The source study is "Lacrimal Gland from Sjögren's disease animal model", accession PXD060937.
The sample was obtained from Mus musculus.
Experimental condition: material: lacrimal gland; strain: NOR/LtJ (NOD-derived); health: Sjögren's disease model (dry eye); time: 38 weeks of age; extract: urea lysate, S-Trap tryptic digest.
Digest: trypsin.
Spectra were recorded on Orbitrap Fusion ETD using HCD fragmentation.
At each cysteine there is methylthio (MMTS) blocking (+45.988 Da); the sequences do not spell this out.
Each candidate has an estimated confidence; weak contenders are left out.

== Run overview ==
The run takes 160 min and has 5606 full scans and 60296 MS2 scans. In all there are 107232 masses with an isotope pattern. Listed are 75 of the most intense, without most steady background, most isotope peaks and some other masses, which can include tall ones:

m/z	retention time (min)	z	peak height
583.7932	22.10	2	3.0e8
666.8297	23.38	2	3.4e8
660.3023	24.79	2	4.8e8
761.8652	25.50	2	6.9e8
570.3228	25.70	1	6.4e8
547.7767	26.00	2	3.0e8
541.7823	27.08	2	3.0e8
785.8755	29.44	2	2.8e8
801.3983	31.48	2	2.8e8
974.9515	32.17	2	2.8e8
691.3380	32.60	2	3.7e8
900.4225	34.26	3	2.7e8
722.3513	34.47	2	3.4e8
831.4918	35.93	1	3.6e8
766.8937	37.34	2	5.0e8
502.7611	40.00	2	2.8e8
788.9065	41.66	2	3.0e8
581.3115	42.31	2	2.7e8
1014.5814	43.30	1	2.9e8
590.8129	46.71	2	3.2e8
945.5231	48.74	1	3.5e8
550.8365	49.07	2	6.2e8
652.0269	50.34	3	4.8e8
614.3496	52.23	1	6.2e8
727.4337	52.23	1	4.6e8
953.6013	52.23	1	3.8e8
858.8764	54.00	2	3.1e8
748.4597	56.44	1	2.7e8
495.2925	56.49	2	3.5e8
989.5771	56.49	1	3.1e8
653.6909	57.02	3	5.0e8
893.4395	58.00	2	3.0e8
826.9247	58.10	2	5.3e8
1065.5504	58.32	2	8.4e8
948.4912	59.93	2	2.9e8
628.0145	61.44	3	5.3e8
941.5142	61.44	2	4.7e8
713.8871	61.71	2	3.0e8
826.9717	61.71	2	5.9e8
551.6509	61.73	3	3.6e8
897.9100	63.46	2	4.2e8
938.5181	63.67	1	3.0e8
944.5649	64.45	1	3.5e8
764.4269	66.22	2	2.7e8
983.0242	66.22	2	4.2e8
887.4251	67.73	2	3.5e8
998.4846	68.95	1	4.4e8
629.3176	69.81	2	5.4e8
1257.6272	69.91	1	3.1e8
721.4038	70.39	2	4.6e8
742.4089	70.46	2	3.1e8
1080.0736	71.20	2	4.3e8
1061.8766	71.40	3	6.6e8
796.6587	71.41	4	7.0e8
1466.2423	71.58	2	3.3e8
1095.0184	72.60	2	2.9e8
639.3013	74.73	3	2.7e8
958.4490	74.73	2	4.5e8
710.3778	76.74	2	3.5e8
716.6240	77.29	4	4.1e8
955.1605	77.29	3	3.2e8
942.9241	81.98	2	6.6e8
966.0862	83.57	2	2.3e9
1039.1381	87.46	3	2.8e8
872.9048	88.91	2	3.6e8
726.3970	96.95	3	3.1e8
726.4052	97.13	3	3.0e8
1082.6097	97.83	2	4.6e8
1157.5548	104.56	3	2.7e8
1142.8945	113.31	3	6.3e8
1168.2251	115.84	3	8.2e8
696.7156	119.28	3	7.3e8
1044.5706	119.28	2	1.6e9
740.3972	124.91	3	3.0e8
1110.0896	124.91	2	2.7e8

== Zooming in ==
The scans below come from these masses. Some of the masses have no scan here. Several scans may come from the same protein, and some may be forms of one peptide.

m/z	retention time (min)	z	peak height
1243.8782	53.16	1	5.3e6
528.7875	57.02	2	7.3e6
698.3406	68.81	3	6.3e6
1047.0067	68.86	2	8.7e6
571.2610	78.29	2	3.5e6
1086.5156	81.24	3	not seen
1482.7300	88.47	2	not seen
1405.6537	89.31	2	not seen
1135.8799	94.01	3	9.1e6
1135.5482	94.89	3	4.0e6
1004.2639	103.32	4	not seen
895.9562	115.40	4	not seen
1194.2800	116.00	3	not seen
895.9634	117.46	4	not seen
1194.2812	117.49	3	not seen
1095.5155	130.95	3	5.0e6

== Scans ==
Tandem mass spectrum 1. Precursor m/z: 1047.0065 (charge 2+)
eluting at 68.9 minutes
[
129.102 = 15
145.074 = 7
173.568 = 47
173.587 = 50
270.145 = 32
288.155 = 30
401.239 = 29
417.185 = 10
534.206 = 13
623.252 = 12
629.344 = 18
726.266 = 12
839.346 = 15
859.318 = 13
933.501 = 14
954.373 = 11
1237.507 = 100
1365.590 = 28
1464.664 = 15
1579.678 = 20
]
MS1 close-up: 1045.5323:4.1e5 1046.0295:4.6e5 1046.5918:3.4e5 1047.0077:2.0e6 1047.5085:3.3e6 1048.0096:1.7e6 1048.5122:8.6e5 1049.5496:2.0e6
Possible identities:
1) SSILLDVKPWDDETDMTK, 90%
Protein: Elongation factor 1-beta (Eef1b, O70251)
Fragment matches: [(129.10, "y1-H2O"), (270.15, "b3-H2O"), (288.16, "b3"), (401.24, "b4"), (629.34, "b6"), (839.35, "y7"), (954.37, "y8"), (1237.51, "y10"), (1365.59, "y11"), (1464.66, "y12"), (1579.68, "y13")]

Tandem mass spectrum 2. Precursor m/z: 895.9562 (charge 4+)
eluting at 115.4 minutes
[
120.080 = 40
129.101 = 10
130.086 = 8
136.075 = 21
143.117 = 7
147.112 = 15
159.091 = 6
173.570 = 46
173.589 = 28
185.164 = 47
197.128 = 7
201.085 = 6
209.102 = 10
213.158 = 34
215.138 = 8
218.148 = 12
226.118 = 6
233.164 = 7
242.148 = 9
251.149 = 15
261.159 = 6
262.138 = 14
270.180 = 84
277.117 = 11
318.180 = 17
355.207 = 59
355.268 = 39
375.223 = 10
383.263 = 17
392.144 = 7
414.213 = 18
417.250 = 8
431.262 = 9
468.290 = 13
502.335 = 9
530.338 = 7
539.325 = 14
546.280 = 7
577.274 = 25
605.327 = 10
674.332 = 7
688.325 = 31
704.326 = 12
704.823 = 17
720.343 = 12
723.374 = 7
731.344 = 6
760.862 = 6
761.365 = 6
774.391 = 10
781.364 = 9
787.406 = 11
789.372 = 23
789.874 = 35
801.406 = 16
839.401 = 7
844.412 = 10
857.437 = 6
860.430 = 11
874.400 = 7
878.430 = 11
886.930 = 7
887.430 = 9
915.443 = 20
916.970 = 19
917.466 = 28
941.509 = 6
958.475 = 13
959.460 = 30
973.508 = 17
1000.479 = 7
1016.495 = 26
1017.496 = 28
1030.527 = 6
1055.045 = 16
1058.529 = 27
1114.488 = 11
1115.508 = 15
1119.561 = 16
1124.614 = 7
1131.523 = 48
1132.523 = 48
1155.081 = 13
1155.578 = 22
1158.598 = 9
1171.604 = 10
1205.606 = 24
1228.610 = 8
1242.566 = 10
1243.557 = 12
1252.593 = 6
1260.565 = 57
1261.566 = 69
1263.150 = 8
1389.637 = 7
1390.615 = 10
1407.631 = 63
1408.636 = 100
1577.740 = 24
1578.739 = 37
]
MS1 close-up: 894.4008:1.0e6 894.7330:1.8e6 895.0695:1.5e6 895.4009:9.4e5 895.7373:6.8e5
Possible identities:
1) LHYYPLN[Deamidated]GVLTAEYLLEEFRPDLIDMVLDK, 85%
Protein: Insulin-degrading enzyme (Ide, Q9JHR7)
Fragment matches: [(120.08, "imm. F"), (129.10, "y1-H2O"), (130.09, "y1-NH3"), (136.08, "imm. Y"), (147.11, "y1"), (251.15, "b2"), (262.14, "y2"), (270.18, "GVL internal"), (375.22, "y3"), (414.21, "b3"), (577.27, "b4"), (605.33, "y5"), (674.33, "b5"), (787.41, "b6"), (860.43, "y14^2"), (916.97, "y15^2"), (917.47, "y15^2 13C"), (959.46, "b8"), (973.51, "y16^2"), (1030.53, "a9"), (1055.05, "y17^2"), (1058.53, "b9"), (1119.56, "y18^2"), (1155.08, "y19^2"), (1155.58, "y19^2 13C"), (1158.60, "y10"), (1171.60, "b10"), (1205.61, "y20^2")]

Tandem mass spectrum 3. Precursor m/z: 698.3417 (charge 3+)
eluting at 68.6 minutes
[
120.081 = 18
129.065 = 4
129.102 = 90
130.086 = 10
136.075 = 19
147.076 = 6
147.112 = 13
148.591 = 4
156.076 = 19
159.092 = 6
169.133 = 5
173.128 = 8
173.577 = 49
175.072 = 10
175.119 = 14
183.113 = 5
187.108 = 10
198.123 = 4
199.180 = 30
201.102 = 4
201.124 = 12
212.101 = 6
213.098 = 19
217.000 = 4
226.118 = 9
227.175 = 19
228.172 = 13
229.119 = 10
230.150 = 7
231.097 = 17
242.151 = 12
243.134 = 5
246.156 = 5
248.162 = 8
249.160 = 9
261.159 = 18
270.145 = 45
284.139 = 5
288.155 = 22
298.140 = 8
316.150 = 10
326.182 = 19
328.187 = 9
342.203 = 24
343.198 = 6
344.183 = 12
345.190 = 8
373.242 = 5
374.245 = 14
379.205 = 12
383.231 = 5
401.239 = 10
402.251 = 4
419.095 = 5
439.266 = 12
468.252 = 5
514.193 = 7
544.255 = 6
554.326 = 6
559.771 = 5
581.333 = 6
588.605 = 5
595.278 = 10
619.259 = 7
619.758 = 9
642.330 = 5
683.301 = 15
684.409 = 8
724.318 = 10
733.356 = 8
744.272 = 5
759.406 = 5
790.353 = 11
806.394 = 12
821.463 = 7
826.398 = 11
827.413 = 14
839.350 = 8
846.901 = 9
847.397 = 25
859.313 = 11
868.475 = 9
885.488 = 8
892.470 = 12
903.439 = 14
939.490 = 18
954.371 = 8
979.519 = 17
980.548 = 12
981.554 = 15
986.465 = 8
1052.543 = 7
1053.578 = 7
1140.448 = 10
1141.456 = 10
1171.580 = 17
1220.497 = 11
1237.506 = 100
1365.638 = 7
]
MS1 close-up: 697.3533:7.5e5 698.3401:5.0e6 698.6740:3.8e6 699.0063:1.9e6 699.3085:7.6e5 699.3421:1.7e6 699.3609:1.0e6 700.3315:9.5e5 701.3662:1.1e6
Same neutral mass as scan 1, in a different charge state and at about the same time. Recurring here: that scan's b3, b4, y7, y8 and y10.
Possible identities:
1) SSILLDVKPWDDETDMTK, 99%
Protein: Elongation factor 1-beta (Eef1b, O70251)
Fragment matches: [(129.10, "y1-H2O"), (130.09, "y1-NH3"), (147.08, "a2"), (147.11, "y1"), (159.09, "imm. W"), (175.07, "b2"), (230.15, "y2-H2O"), (248.16, "y2"), (270.15, "b3-H2O"), (288.16, "b3"), (298.14, "y5^2"), (328.19, "LDV internal"), (342.20, "LLD internal"), (343.20, "DVK internal"), (379.21, "y3"), (383.23, "b4-H2O"), (401.24, "b4"), (514.19, "PWDD internal"), (595.28, "y5"), (619.26, "y10^2"), (619.76, "y10^2 13C"), (683.30, "y11^2"), (724.32, "y6"), (790.35, "y13^2"), (839.35, "y7"), (846.90, "y14^2"), (903.44, "y15^2"), (954.37, "y8"), (1140.45, "y9"), (1141.46, "y9 13C"), (1220.50, "y10-NH3"), (1237.51, "y10")]

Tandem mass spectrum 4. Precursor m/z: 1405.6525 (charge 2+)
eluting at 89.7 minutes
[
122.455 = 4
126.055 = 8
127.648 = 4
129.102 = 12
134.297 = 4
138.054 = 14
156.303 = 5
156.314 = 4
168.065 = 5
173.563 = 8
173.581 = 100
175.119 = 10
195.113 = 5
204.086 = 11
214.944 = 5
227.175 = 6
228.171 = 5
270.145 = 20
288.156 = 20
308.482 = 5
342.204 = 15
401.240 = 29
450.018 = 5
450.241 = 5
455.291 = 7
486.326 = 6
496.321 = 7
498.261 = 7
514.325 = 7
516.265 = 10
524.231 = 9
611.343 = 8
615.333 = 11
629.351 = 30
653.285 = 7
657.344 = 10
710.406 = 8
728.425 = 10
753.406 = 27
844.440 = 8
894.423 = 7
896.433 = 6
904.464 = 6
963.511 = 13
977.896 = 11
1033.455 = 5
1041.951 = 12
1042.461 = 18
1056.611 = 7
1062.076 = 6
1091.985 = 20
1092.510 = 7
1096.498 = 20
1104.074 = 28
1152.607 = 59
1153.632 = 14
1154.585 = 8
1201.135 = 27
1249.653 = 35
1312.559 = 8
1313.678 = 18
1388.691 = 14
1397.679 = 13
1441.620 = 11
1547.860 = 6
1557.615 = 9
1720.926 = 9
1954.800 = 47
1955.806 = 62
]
Possible identities:
1) SSILLDVKPWDDETDMAQLETCVR, 99%
Protein: Elongation factor 1-delta (Eef1d, P57776)
Fragment matches: [(175.12, "y1"), (270.15, "b3-H2O"), (288.16, "b3"), (342.20, "LLD internal"), (401.24, "b4"), (486.33, "a5"), (514.33, "b5"), (524.23, "y4"), (611.34, "b6-H2O"), (629.35, "b6"), (710.41, "b7-H2O"), (728.43, "b7"), (894.42, "y7"), (977.90, "y16^2"), (1041.95, "y17^2"), (1042.46, "y17^2 13C"), (1096.50, "y9"), (1312.56, "y11"), (1441.62, "y12"), (1954.80, "y16"), (1955.81, "y16 13C")]

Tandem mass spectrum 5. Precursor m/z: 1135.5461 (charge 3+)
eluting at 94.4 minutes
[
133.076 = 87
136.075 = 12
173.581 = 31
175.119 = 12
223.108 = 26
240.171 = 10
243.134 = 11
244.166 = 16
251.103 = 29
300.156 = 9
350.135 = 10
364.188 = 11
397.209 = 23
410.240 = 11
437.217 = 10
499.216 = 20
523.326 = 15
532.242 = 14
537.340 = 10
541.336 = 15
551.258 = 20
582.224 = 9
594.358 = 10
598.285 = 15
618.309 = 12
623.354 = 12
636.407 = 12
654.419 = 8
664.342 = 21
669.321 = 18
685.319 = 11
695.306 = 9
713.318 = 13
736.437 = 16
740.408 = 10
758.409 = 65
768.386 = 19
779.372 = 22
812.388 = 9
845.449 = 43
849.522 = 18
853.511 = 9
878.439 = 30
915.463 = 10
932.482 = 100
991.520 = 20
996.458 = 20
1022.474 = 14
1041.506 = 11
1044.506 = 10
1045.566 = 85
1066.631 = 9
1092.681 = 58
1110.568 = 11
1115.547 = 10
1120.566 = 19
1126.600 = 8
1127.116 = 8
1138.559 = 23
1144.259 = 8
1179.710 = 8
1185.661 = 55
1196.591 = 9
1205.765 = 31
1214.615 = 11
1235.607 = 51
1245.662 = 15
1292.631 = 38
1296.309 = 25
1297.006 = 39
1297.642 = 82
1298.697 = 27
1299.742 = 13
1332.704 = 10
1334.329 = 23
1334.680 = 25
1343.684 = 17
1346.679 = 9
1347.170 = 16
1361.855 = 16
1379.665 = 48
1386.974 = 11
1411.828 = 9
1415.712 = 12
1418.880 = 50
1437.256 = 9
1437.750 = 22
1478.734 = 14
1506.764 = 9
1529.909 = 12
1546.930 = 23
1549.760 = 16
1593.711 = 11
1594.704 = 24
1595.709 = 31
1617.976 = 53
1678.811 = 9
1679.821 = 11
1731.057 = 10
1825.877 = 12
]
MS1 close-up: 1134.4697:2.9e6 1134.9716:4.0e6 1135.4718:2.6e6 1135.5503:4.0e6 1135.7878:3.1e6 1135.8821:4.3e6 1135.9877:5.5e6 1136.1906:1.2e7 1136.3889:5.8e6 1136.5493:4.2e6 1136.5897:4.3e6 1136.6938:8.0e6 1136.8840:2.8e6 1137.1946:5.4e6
Possible identities:
1) SYIEGYVPSQADVAVFEAVSGPPPADLCHALR, 90%
Protein: Elongation factor 1-beta (Eef1b, O70251)
Fragment matches: [(136.08, "imm. Y"), (175.12, "y1"), (223.11, "a2"), (251.10, "b2"), (364.19, "b3"), (437.22, "y7^2"), (532.24, "b5-H2O"), (618.31, "y11^2"), (685.32, "a6"), (695.31, "b6-H2O"), (713.32, "b6"), (812.39, "b7"), (996.46, "b9"), (1041.51, "y9"), (1138.56, "y10"), (1196.59, "y23-NH3^2"), (1235.61, "y11"), (1292.63, "y12"), (1346.68, "y26^2"), (1347.17, "y26^2 13C"), (1379.67, "y13"), (1478.73, "y14"), (1549.76, "y15"), (1678.81, "y16"), (1679.82, "y16 13C"), (1825.88, "y17")]

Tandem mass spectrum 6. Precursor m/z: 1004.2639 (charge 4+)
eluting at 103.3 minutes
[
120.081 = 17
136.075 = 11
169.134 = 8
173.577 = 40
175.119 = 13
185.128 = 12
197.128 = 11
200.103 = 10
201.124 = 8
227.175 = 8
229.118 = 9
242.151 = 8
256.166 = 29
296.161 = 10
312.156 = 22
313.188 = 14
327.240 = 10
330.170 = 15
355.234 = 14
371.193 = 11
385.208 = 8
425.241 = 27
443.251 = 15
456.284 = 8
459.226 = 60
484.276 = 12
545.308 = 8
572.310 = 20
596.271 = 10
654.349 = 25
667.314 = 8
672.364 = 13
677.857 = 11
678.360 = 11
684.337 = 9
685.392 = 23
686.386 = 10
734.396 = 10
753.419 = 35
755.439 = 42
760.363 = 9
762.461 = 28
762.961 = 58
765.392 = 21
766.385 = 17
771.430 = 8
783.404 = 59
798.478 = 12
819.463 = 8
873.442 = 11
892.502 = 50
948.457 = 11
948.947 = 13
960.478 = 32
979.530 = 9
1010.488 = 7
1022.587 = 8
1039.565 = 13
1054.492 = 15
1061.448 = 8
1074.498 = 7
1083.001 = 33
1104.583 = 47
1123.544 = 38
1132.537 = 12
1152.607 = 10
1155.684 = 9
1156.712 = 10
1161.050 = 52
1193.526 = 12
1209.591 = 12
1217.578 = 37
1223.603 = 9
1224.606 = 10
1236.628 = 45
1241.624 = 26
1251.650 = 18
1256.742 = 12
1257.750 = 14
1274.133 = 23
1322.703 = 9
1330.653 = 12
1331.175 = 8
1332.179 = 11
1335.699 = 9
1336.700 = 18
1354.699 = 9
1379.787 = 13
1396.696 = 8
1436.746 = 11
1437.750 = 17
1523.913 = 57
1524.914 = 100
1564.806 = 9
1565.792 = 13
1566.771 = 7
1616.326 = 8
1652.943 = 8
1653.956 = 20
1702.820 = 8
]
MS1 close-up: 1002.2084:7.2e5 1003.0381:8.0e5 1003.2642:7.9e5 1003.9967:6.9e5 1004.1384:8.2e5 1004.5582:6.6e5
Possible identities:
1) QALQGDAVPVFDLLILGVGPDGHTCSLFPDHPLLQER, 99%
Protein: 6-phosphogluconolactonase (Pgls, Q9CQ60)
Fragment matches: [(120.08, "imm. F"), (175.12, "y1"), (200.10, "b2"), (296.16, "b3-NH3"), (313.19, "b3"), (355.23, "LLQ internal"), (371.19, "LQE internal"), (459.23, "PVFD internal"), (484.28, "LLQE internal"), (545.31, "y4"), (572.31, "PVFDL internal"), (596.27, "b6-NH3"), (667.31, "b7-NH3"), (684.34, "b7"), (685.39, "PVFDLL internal"), (755.44, "y6"), (765.39, "b8-H2O"), (766.39, "b8-NH3"), (783.40, "b8"), (892.50, "y7"), (948.46, "y16^2"), (979.53, "b10"), (1054.49, "y18^2"), (1074.50, "y19-NH3^2"), (1083.00, "y19^2"), (1104.58, "y9"), (1123.54, "y20-H2O^2"), (1132.54, "y20^2"), (1161.05, "y21^2"), (1217.58, "y22^2"), (1223.60, "b12-H2O"), (1224.61, "b12-NH3"), (1241.62, "b12"), (1251.65, "y10"), (1274.13, "y23^2"), (1336.70, "b13-H2O"), (1354.70, "b13"), (1616.33, "y29^2")]

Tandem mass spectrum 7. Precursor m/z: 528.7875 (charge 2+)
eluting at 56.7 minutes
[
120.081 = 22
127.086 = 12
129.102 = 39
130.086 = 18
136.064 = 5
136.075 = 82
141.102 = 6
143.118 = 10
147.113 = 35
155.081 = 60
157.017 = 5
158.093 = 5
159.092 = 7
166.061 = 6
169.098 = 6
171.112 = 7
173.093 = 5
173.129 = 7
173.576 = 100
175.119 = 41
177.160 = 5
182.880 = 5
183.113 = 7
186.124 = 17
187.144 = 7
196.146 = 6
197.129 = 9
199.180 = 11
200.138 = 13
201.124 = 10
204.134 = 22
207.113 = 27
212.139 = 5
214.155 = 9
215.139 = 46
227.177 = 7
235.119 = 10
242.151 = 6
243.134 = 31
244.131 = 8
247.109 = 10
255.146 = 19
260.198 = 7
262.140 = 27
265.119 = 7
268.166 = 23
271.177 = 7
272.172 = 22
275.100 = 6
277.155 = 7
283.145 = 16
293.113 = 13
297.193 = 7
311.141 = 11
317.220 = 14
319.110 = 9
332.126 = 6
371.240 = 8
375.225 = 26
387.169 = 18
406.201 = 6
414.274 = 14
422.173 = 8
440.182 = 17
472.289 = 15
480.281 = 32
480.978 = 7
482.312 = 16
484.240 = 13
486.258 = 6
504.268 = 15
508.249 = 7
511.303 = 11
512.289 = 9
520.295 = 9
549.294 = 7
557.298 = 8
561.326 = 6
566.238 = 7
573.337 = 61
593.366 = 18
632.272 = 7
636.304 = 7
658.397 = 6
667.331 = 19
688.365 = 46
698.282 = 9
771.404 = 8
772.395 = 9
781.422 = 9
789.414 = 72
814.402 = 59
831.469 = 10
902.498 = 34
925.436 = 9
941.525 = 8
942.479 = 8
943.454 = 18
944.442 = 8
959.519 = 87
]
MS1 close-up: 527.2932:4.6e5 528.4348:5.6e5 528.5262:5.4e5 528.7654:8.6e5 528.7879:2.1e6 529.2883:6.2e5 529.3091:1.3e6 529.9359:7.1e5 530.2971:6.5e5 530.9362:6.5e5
Possible identities:
1) GPALAIQSGDK, 45%
Protein: RNA-binding protein 14 (Rbm14, Q8C2Q3), if the peptide is right
Fragment matches: [(127.09, "a2"), (129.10, "y1-H2O"), (130.09, "y1-NH3"), (147.11, "y1"), (155.08, "b2"), (244.13, "y2-H2O"), (262.14, "y2"), (406.20, "y4"), (831.47, "y8"), (902.50, "y9")]
Apparently also in the isolation window: IEFYELDK (2+, m/z 528.77): b2 243.13, y3 375.23, y4 504.27, y5 667.33, y6 814.40

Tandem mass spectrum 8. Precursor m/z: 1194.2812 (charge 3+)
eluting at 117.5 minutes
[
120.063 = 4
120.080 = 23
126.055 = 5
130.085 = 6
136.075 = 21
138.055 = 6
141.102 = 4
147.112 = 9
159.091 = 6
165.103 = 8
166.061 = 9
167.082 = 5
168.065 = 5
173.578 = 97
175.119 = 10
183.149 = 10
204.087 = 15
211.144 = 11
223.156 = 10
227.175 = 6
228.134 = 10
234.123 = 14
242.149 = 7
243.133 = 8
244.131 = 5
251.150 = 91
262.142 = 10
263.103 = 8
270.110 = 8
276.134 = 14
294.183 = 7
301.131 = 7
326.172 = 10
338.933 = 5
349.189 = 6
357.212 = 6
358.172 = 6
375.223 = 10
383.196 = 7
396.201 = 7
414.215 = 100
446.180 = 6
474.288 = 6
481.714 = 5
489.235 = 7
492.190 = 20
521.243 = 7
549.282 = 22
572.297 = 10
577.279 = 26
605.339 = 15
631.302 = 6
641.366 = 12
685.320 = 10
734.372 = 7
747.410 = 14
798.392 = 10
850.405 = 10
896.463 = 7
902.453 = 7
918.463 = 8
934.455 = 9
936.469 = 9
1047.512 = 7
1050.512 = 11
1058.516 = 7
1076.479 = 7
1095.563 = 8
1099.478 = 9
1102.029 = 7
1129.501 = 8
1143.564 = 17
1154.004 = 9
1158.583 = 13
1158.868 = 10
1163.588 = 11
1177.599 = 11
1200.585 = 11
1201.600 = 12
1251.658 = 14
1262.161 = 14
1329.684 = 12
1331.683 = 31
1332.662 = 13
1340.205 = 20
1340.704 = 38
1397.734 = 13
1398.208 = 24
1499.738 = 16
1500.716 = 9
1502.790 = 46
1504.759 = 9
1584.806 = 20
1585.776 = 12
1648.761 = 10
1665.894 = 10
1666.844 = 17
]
Same neutral mass as scan 2, in a different charge state, but 2 min later. The peaks in common include scan 2's b2, b3, b4, b9, y1, y2, y3 and y5.
Possible identities:
1) LHYYPLN[Deamidated]GVLTAEYLLEEFRPDLIDMVLDK, 90%
Protein: Insulin-degrading enzyme (Ide, Q9JHR7)
Fragment matches: [(120.08, "imm. F"), (130.09, "y1-NH3"), (136.08, "imm. Y"), (147.11, "y1"), (223.16, "a2"), (244.13, "y2-H2O"), (251.15, "b2"), (262.14, "y2"), (326.17, "PLN[Deamidated] internal"), (357.21, "y3-H2O"), (375.22, "y3"), (383.20, "PLN[Deamidated]G internal"), (396.20, "b3-H2O"), (414.22, "b3"), (474.29, "y4"), (489.24, "YPLN[Deamidated] internal"), (549.28, "a4"), (577.28, "b4"), (605.34, "y5"), (685.32, "PDLIDM internal"), (902.45, "b7"), (1058.52, "b9"), (1251.66, "b21-H2O^2"), (1262.16, "y21^2"), (1331.68, "y23-NH3^2"), (1340.21, "y23^2"), (1340.70, "y23^2 13C"), (1397.73, "y24^2"), (1502.79, "y26^2")]

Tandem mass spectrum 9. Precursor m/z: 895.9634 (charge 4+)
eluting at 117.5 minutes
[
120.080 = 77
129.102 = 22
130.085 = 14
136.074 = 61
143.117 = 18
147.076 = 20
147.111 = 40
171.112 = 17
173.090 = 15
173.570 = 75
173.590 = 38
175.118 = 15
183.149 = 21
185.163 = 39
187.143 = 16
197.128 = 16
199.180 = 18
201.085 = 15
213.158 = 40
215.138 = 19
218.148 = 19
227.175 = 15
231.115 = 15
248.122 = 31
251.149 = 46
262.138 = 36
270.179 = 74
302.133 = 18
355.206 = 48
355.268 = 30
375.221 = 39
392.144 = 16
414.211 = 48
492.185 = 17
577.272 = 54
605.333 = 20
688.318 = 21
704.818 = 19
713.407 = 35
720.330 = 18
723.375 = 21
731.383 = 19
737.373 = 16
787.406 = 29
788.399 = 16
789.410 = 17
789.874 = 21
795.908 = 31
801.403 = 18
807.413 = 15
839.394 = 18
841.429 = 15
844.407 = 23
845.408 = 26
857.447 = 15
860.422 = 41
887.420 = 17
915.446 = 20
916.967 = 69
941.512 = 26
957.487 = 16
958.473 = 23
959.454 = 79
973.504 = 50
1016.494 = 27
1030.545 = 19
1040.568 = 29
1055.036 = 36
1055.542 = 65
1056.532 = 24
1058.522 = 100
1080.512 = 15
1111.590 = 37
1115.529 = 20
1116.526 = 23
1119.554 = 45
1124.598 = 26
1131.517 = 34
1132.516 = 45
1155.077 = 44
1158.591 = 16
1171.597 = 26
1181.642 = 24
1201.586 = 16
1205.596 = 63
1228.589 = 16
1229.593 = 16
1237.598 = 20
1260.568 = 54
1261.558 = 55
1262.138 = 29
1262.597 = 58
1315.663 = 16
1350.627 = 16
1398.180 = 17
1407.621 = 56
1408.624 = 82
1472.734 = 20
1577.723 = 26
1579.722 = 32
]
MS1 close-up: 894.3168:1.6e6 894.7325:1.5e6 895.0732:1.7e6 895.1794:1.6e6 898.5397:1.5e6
Same neutral mass as scan 8, at another charge and at about the same time. Recurring here: scan 8's b3, b4, b9, y1, y2, y3, y5 and y21^2.
Possible identities:
1) LHYYPLN[Deamidated]GVLTAEYLLEEFRPDLIDMVLDK, 95%
Protein: Insulin-degrading enzyme (Ide, Q9JHR7)
Fragment matches: [(120.08, "imm. F"), (129.10, "y1-H2O"), (130.09, "y1-NH3"), (136.07, "imm. Y"), (147.11, "y1"), (251.15, "b2"), (262.14, "y2"), (270.18, "GVL internal"), (302.13, "TAE internal"), (375.22, "y3"), (414.21, "b3"), (577.27, "b4"), (605.33, "y5"), (731.38, "y12^2"), (787.41, "b6"), (795.91, "y13^2"), (860.42, "y14^2"), (916.97, "y15^2"), (959.45, "b8"), (973.50, "y16^2"), (1055.04, "y17^2"), (1055.54, "y17^2 13C"), (1056.53, "y27^3"), (1058.52, "b9"), (1119.55, "y18^2"), (1155.08, "y19^2"), (1158.59, "y10"), (1171.60, "b10"), (1205.60, "y20^2"), (1262.14, "y21^2"), (1472.73, "b13")]

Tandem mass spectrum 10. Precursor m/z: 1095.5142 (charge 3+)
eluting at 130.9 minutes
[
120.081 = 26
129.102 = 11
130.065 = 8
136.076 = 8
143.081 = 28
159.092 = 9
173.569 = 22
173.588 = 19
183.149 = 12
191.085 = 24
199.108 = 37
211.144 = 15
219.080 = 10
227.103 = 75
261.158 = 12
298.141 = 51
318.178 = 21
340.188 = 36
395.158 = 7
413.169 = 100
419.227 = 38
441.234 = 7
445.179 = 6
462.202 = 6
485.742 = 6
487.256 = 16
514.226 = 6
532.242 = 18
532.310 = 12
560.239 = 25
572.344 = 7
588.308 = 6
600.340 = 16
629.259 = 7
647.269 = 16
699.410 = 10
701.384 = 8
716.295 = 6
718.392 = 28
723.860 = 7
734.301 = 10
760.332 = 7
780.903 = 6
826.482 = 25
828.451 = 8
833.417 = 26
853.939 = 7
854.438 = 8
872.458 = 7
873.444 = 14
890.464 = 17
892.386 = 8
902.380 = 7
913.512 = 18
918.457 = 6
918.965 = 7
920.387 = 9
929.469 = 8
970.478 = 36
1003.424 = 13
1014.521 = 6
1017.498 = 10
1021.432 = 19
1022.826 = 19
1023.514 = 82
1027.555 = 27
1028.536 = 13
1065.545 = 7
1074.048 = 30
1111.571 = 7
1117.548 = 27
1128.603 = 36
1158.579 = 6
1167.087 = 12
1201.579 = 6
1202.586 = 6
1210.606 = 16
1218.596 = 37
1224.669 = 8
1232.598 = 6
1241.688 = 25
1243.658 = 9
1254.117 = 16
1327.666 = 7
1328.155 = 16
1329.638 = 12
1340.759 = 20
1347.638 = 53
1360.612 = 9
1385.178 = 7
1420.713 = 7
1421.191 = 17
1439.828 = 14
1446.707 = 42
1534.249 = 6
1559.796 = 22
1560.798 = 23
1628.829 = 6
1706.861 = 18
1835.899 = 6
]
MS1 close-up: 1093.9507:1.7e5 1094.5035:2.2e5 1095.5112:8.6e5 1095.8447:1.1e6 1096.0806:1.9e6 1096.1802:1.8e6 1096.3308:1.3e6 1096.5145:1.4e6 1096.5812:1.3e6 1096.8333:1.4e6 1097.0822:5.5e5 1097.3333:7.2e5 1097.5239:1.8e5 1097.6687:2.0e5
Possible identities:
1) SMPEADFSSWTPLEFLVETFHDWITGNK, 99%
Protein: Dihydropteridine reductase (Qdpr, Q8BVI4)
Fragment matches: [(120.08, "imm. F"), (129.10, "y1-H2O"), (159.09, "imm. W"), (191.09, "a2"), (219.08, "b2"), (261.16, "y2"), (298.14, "PEA internal"), (318.18, "y3"), (340.19, "PLE internal"), (413.17, "PEAD internal"), (419.23, "y4"), (441.23, "TPLE internal"), (445.18, "b4"), (462.20, "SSWT internal"), (485.74, "y8^2"), (487.26, "PLEF internal"), (532.31, "y5"), (560.24, "PEADF internal"), (600.34, "PLEFL internal"), (647.27, "PEADFS internal"), (699.41, "PLEFLV internal"), (718.39, "y6"), (723.86, "y12^2"), (833.42, "y7"), (853.94, "y14^2"), (854.44, "y14^2 13C"), (918.46, "y15^2"), (918.97, "y15^2 13C"), (970.48, "y8"), (1014.52, "y17-H2O^2"), (1022.83, "y26^3"), (1023.51, "y17^2"), (1065.55, "y18-NH3^2"), (1074.05, "y18^2"), (1117.55, "y9"), (1158.58, "y19-NH3^2"), (1167.09, "y19^2"), (1201.58, "y10-NH3"), (1202.59, "y10-NH3 13C"), (1210.61, "y20^2"), (1218.60, "y10"), (1254.12, "y21^2"), (1327.67, "y22^2"), (1329.64, "y11-H2O"), (1347.64, "y11"), (1385.18, "y23^2"), (1446.71, "y12"), (1559.80, "y13"), (1560.80, "y13 13C"), (1706.86, "y14"), (1835.90, "y15")]

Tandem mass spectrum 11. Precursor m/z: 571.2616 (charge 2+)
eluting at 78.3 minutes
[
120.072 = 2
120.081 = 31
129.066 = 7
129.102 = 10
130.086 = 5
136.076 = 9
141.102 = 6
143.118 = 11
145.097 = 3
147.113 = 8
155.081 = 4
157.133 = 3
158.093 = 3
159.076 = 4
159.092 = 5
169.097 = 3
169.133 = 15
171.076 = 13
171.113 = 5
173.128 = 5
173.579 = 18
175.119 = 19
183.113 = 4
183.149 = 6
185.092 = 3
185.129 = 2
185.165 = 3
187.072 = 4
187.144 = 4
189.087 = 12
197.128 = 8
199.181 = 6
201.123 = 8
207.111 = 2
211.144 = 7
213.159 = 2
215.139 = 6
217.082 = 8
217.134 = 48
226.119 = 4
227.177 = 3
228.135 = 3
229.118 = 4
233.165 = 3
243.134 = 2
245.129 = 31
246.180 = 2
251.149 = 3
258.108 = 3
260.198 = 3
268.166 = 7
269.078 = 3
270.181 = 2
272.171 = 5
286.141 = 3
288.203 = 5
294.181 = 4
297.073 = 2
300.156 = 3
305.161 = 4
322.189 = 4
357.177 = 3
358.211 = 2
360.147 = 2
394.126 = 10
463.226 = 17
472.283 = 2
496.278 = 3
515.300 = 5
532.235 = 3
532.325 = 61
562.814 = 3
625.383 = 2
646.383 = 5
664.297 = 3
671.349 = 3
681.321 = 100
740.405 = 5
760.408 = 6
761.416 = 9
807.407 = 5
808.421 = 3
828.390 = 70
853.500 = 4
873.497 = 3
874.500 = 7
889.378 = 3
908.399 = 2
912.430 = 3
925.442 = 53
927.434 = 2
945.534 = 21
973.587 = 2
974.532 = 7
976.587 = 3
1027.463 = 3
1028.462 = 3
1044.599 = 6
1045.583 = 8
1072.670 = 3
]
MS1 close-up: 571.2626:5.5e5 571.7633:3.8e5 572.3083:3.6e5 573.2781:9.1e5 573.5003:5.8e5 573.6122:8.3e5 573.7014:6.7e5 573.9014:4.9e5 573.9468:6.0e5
Possible identities:
1) TDPFCPIFR, 99%
Protein: P2X purinoceptor 4 (P2rx4, Q9JJX6)
Fragment matches: [(120.08, "imm. F"), (158.09, "y1-NH3"), (175.12, "y1"), (183.15, "PI-CO internal"), (189.09, "a2"), (211.14, "PI internal"), (217.08, "b2"), (217.13, "PF-CO internal"), (245.13, "PF internal"), (269.08, "FC-CO internal"), (286.14, "a3"), (297.07, "FC internal"), (305.16, "y2-NH3"), (322.19, "y2"), (358.21, "PIF internal"), (394.13, "PFC internal"), (463.23, "y7^2"), (515.30, "y4-NH3"), (532.33, "y4"), (664.30, "y5-NH3"), (681.32, "y5"), (828.39, "y6"), (925.44, "y7")]

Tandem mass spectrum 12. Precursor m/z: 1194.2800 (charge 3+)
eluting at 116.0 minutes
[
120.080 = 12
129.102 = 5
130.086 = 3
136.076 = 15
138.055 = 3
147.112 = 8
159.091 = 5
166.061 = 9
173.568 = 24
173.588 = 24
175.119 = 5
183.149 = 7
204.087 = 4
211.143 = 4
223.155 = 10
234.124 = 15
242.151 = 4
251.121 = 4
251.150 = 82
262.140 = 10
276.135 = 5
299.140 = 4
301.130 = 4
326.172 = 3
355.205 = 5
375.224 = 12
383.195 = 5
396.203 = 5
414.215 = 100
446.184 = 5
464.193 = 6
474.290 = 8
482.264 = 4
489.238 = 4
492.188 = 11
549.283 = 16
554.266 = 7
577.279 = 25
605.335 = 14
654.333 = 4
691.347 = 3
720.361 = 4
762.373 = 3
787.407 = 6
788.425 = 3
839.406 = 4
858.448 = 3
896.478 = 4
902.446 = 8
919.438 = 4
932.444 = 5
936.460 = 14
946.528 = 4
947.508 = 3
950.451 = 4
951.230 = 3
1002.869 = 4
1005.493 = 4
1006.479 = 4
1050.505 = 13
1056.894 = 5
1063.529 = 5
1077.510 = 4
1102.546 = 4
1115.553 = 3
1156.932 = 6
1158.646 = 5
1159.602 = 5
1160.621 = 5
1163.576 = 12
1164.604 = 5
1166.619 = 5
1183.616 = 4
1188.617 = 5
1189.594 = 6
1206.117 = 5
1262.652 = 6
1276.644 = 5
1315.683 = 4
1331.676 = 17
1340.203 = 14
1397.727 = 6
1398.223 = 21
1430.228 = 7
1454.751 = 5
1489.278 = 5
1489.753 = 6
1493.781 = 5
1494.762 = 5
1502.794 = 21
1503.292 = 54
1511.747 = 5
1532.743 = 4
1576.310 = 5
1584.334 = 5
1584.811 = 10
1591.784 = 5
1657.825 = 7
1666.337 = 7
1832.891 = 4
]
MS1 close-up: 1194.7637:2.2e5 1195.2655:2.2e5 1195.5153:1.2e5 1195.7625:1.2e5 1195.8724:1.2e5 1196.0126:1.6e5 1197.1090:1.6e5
Same precursor as scan 8. Recurring here: scan 8's y1, y2, y3, y4, y5, y23^2, y24^2 and y26^2.
Possible identities:
1) LHYYPLN[Deamidated]GVLTAEYLLEEFRPDLIDMVLDK, 85%
Protein: Insulin-degrading enzyme (Ide, Q9JHR7)
Fragment matches: [(120.08, "imm. F"), (129.10, "y1-H2O"), (130.09, "y1-NH3"), (136.08, "imm. Y"), (147.11, "y1"), (183.15, "PL-CO internal"), (211.14, "PL internal"), (223.16, "a2"), (251.15, "b2"), (262.14, "y2"), (301.13, "HY internal"), (326.17, "PLN[Deamidated] internal"), (375.22, "y3"), (383.20, "PLN[Deamidated]G internal"), (396.20, "b3-H2O"), (414.22, "b3"), (464.19, "HYY internal"), (474.29, "y4"), (482.26, "PLN[Deamidated]GV internal"), (489.24, "YPLN[Deamidated] internal"), (549.28, "a4"), (577.28, "b4"), (605.34, "y5"), (720.36, "y6"), (787.41, "b6"), (902.45, "b7"), (946.53, "y8"), (1188.62, "p-NH3^3"), (1331.68, "y23-NH3^2"), (1340.20, "y23^2"), (1397.73, "y24^2"), (1454.75, "b13-H2O"), (1493.78, "y26-H2O^2"), (1502.79, "y26^2"), (1503.29, "y26^2 13C"), (1584.33, "y27^2")]

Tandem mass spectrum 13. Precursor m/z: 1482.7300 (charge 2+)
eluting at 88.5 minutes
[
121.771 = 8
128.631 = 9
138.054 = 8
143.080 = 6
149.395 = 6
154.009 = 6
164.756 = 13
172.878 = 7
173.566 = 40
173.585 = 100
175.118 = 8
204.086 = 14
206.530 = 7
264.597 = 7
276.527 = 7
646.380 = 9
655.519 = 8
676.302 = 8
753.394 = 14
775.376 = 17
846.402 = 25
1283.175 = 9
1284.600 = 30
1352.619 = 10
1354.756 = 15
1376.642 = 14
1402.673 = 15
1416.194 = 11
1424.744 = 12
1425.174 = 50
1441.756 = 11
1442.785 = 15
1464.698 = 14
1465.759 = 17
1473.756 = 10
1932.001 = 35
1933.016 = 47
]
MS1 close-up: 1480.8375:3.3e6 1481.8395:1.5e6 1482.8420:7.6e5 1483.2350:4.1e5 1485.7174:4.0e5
Possible identities:
1) AGFEAAEVAWPYTESPQALASAAQTAGLR selected as M+1, 90%
Protein: Hydroxypyruvate isomerase (putative) (Hyi, Z4YKI7)
Fragment matches: [(175.12, "y1"), (676.30, "b7"), (775.38, "b8"), (846.40, "b9"), (1354.76, "y14"), (1424.74, "y15-NH3"), (1441.76, "y15"), (1473.76, "p-NH3^2"), (1932.00, "y19"), (1933.02, "y19 13C")]

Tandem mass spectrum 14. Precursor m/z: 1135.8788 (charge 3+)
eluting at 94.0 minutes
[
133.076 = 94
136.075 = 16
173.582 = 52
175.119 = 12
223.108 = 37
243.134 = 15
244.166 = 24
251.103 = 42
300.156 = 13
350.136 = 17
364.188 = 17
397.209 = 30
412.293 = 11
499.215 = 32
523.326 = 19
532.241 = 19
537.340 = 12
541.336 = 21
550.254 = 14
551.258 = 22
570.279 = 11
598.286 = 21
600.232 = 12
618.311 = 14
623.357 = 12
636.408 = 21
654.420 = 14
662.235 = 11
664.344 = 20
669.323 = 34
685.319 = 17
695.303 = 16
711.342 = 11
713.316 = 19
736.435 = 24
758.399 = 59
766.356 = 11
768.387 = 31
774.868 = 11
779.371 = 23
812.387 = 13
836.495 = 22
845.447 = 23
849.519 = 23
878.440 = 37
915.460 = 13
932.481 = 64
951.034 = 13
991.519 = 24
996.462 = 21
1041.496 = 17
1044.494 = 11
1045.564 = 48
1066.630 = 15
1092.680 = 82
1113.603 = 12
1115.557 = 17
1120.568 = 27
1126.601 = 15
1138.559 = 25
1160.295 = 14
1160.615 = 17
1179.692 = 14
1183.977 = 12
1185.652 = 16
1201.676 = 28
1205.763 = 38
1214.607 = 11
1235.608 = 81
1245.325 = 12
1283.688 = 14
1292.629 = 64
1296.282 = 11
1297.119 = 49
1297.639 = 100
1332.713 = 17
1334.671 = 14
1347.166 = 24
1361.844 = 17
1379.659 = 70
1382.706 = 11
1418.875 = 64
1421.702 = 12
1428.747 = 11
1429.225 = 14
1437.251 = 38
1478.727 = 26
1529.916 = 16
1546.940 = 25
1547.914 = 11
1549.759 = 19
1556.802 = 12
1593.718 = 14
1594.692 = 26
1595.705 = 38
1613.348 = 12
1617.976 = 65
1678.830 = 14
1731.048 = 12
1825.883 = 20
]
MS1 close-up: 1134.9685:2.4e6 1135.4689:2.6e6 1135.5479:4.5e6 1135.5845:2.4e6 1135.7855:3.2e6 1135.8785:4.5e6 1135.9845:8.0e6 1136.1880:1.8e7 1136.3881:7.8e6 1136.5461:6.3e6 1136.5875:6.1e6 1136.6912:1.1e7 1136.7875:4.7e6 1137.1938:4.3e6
Possible identities:
1) SYIEGYVPSQADVAVFEAVSGPPPADLCHALR selected as M+1, 85%
2) SYIEGYVPSQ[Deamidated]ADVAVFEAVSGPPPADLCHALR, 5%
A deamidated peptide is hard to tell from a heavier isotope of the unmodified one.
Protein: Elongation factor 1-beta (Eef1b, O70251)
Fragment matches under the best match: [(136.08, "imm. Y"), (175.12, "y1"), (223.11, "a2"), (251.10, "b2"), (300.16, "IEG internal"), (350.14, "EGY internal"), (364.19, "b3"), (397.21, "PADL internal"), (499.22, "PSQAD internal"), (532.24, "b5-H2O"), (550.25, "b5"), (551.26, "b5 13C"), (598.29, "PSQADV internal"), (618.31, "y11^2"), (685.32, "a6"), (695.30, "b6-H2O"), (713.32, "b6"), (812.39, "b7"), (996.46, "b9"), (1041.50, "y9"), (1138.56, "y10"), (1235.61, "y11"), (1292.63, "y12"), (1297.12, "y25^2"), (1379.66, "y13"), (1478.73, "y14"), (1549.76, "y15"), (1678.83, "y16"), (1825.88, "y17")]

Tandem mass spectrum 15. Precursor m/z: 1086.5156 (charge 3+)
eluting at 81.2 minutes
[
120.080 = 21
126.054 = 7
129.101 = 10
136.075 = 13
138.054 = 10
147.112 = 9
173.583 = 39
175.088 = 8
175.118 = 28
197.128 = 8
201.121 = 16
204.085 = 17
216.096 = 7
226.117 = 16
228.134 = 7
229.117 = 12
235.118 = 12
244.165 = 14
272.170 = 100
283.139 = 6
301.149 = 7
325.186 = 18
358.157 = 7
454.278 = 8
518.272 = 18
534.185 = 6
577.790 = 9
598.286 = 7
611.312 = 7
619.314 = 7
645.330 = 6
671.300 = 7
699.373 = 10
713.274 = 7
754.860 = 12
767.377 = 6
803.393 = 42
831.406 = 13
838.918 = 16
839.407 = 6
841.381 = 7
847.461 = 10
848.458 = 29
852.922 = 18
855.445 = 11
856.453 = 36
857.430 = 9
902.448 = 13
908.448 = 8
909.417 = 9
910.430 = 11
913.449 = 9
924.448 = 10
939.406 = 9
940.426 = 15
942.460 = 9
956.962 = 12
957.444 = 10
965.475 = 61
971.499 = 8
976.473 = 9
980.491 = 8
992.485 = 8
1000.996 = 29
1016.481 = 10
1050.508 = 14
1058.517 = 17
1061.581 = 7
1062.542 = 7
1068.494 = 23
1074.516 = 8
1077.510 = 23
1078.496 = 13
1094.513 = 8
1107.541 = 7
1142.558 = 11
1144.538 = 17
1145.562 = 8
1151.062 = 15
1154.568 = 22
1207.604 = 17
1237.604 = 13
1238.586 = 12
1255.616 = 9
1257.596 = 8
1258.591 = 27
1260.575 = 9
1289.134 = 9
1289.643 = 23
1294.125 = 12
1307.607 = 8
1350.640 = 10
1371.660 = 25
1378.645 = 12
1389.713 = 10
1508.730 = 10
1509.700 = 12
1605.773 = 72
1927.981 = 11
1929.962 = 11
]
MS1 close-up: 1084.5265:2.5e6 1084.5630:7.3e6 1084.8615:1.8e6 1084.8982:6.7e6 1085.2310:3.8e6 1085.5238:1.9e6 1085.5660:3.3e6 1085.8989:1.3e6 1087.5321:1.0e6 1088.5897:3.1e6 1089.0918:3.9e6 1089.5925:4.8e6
Possible identities:
1) AMDDTFYLSNVAPQVPHLNQNAWNNLER, 99%
Protein: Endonuclease G, mitochondrial (Endog, O08600)
Fragment matches: [(120.08, "imm. F"), (136.08, "imm. Y"), (175.09, "a2"), (175.12, "y1"), (283.14, "SNV-H2O internal"), (301.15, "SNV internal"), (325.19, "PQV internal"), (534.19, "b5"), (645.33, "y5"), (754.86, "y12^2"), (803.39, "y13^2"), (831.41, "y6"), (852.92, "y14^2"), (902.45, "y7"), (908.45, "y15-NH3^2"), (956.96, "y16-NH3^2"), (965.48, "y16^2"), (992.49, "y17-NH3^2"), (1001.00, "y17^2"), (1016.48, "y8"), (1107.54, "y19^2"), (1142.56, "y20-NH3^2"), (1144.54, "y9"), (1151.06, "y20^2"), (1207.60, "y21^2"), (1258.59, "y10"), (1289.13, "y22^2"), (1289.64, "y22^2 13C"), (1371.66, "y11"), (1508.73, "y12"), (1605.77, "y13"), (1929.96, "y16")]

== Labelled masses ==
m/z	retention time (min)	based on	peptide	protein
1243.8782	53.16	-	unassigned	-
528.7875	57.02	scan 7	GPALAIQSGDK (only a guess)	Rbm14, if the peptide is right
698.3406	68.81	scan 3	SSILLDVKPWDDETDMTK	Eef1b
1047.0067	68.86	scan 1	SSILLDVKPWDDETDMTK	Eef1b
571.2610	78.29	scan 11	TDPFCPIFR	P2rx4
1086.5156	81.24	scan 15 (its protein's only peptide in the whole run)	AMDDTFYLSNVAPQVPHLNQNAWNNLER	Endog (rests on one peptide)
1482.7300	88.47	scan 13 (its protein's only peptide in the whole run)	AGFEAAEVAWPYTESPQALASAAQTAGLR selected as M+1	Hyi (rests on one peptide)
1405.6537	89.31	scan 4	SSILLDVKPWDDETDMAQLETCVR	Eef1d
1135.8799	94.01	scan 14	SYIEGYVPSQADVAVFEAVSGPPPADLCHALR selected as M+1	Eef1b
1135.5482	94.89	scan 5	SYIEGYVPSQADVAVFEAVSGPPPADLCHALR	Eef1b
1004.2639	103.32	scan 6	QALQGDAVPVFDLLILGVGPDGHTCSLFPDHPLLQER	Pgls
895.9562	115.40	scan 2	LHYYPLN[Deamidated]GVLTAEYLLEEFRPDLIDMVLDK	Ide
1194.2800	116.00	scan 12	LHYYPLN[Deamidated]GVLTAEYLLEEFRPDLIDMVLDK	Ide
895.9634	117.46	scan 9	LHYYPLN[Deamidated]GVLTAEYLLEEFRPDLIDMVLDK	Ide
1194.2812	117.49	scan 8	LHYYPLN[Deamidated]GVLTAEYLLEEFRPDLIDMVLDK	Ide
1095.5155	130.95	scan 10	SMPEADFSSWTPLEFLVETFHDWITGNK	Qdpr

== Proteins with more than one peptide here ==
- Scans 1, 3, 5 and 14: 2 peptides of Elongation factor 1-beta (Eef1b, O70251). These scans cover residues 23-54 and 140-157 of its 225 residues.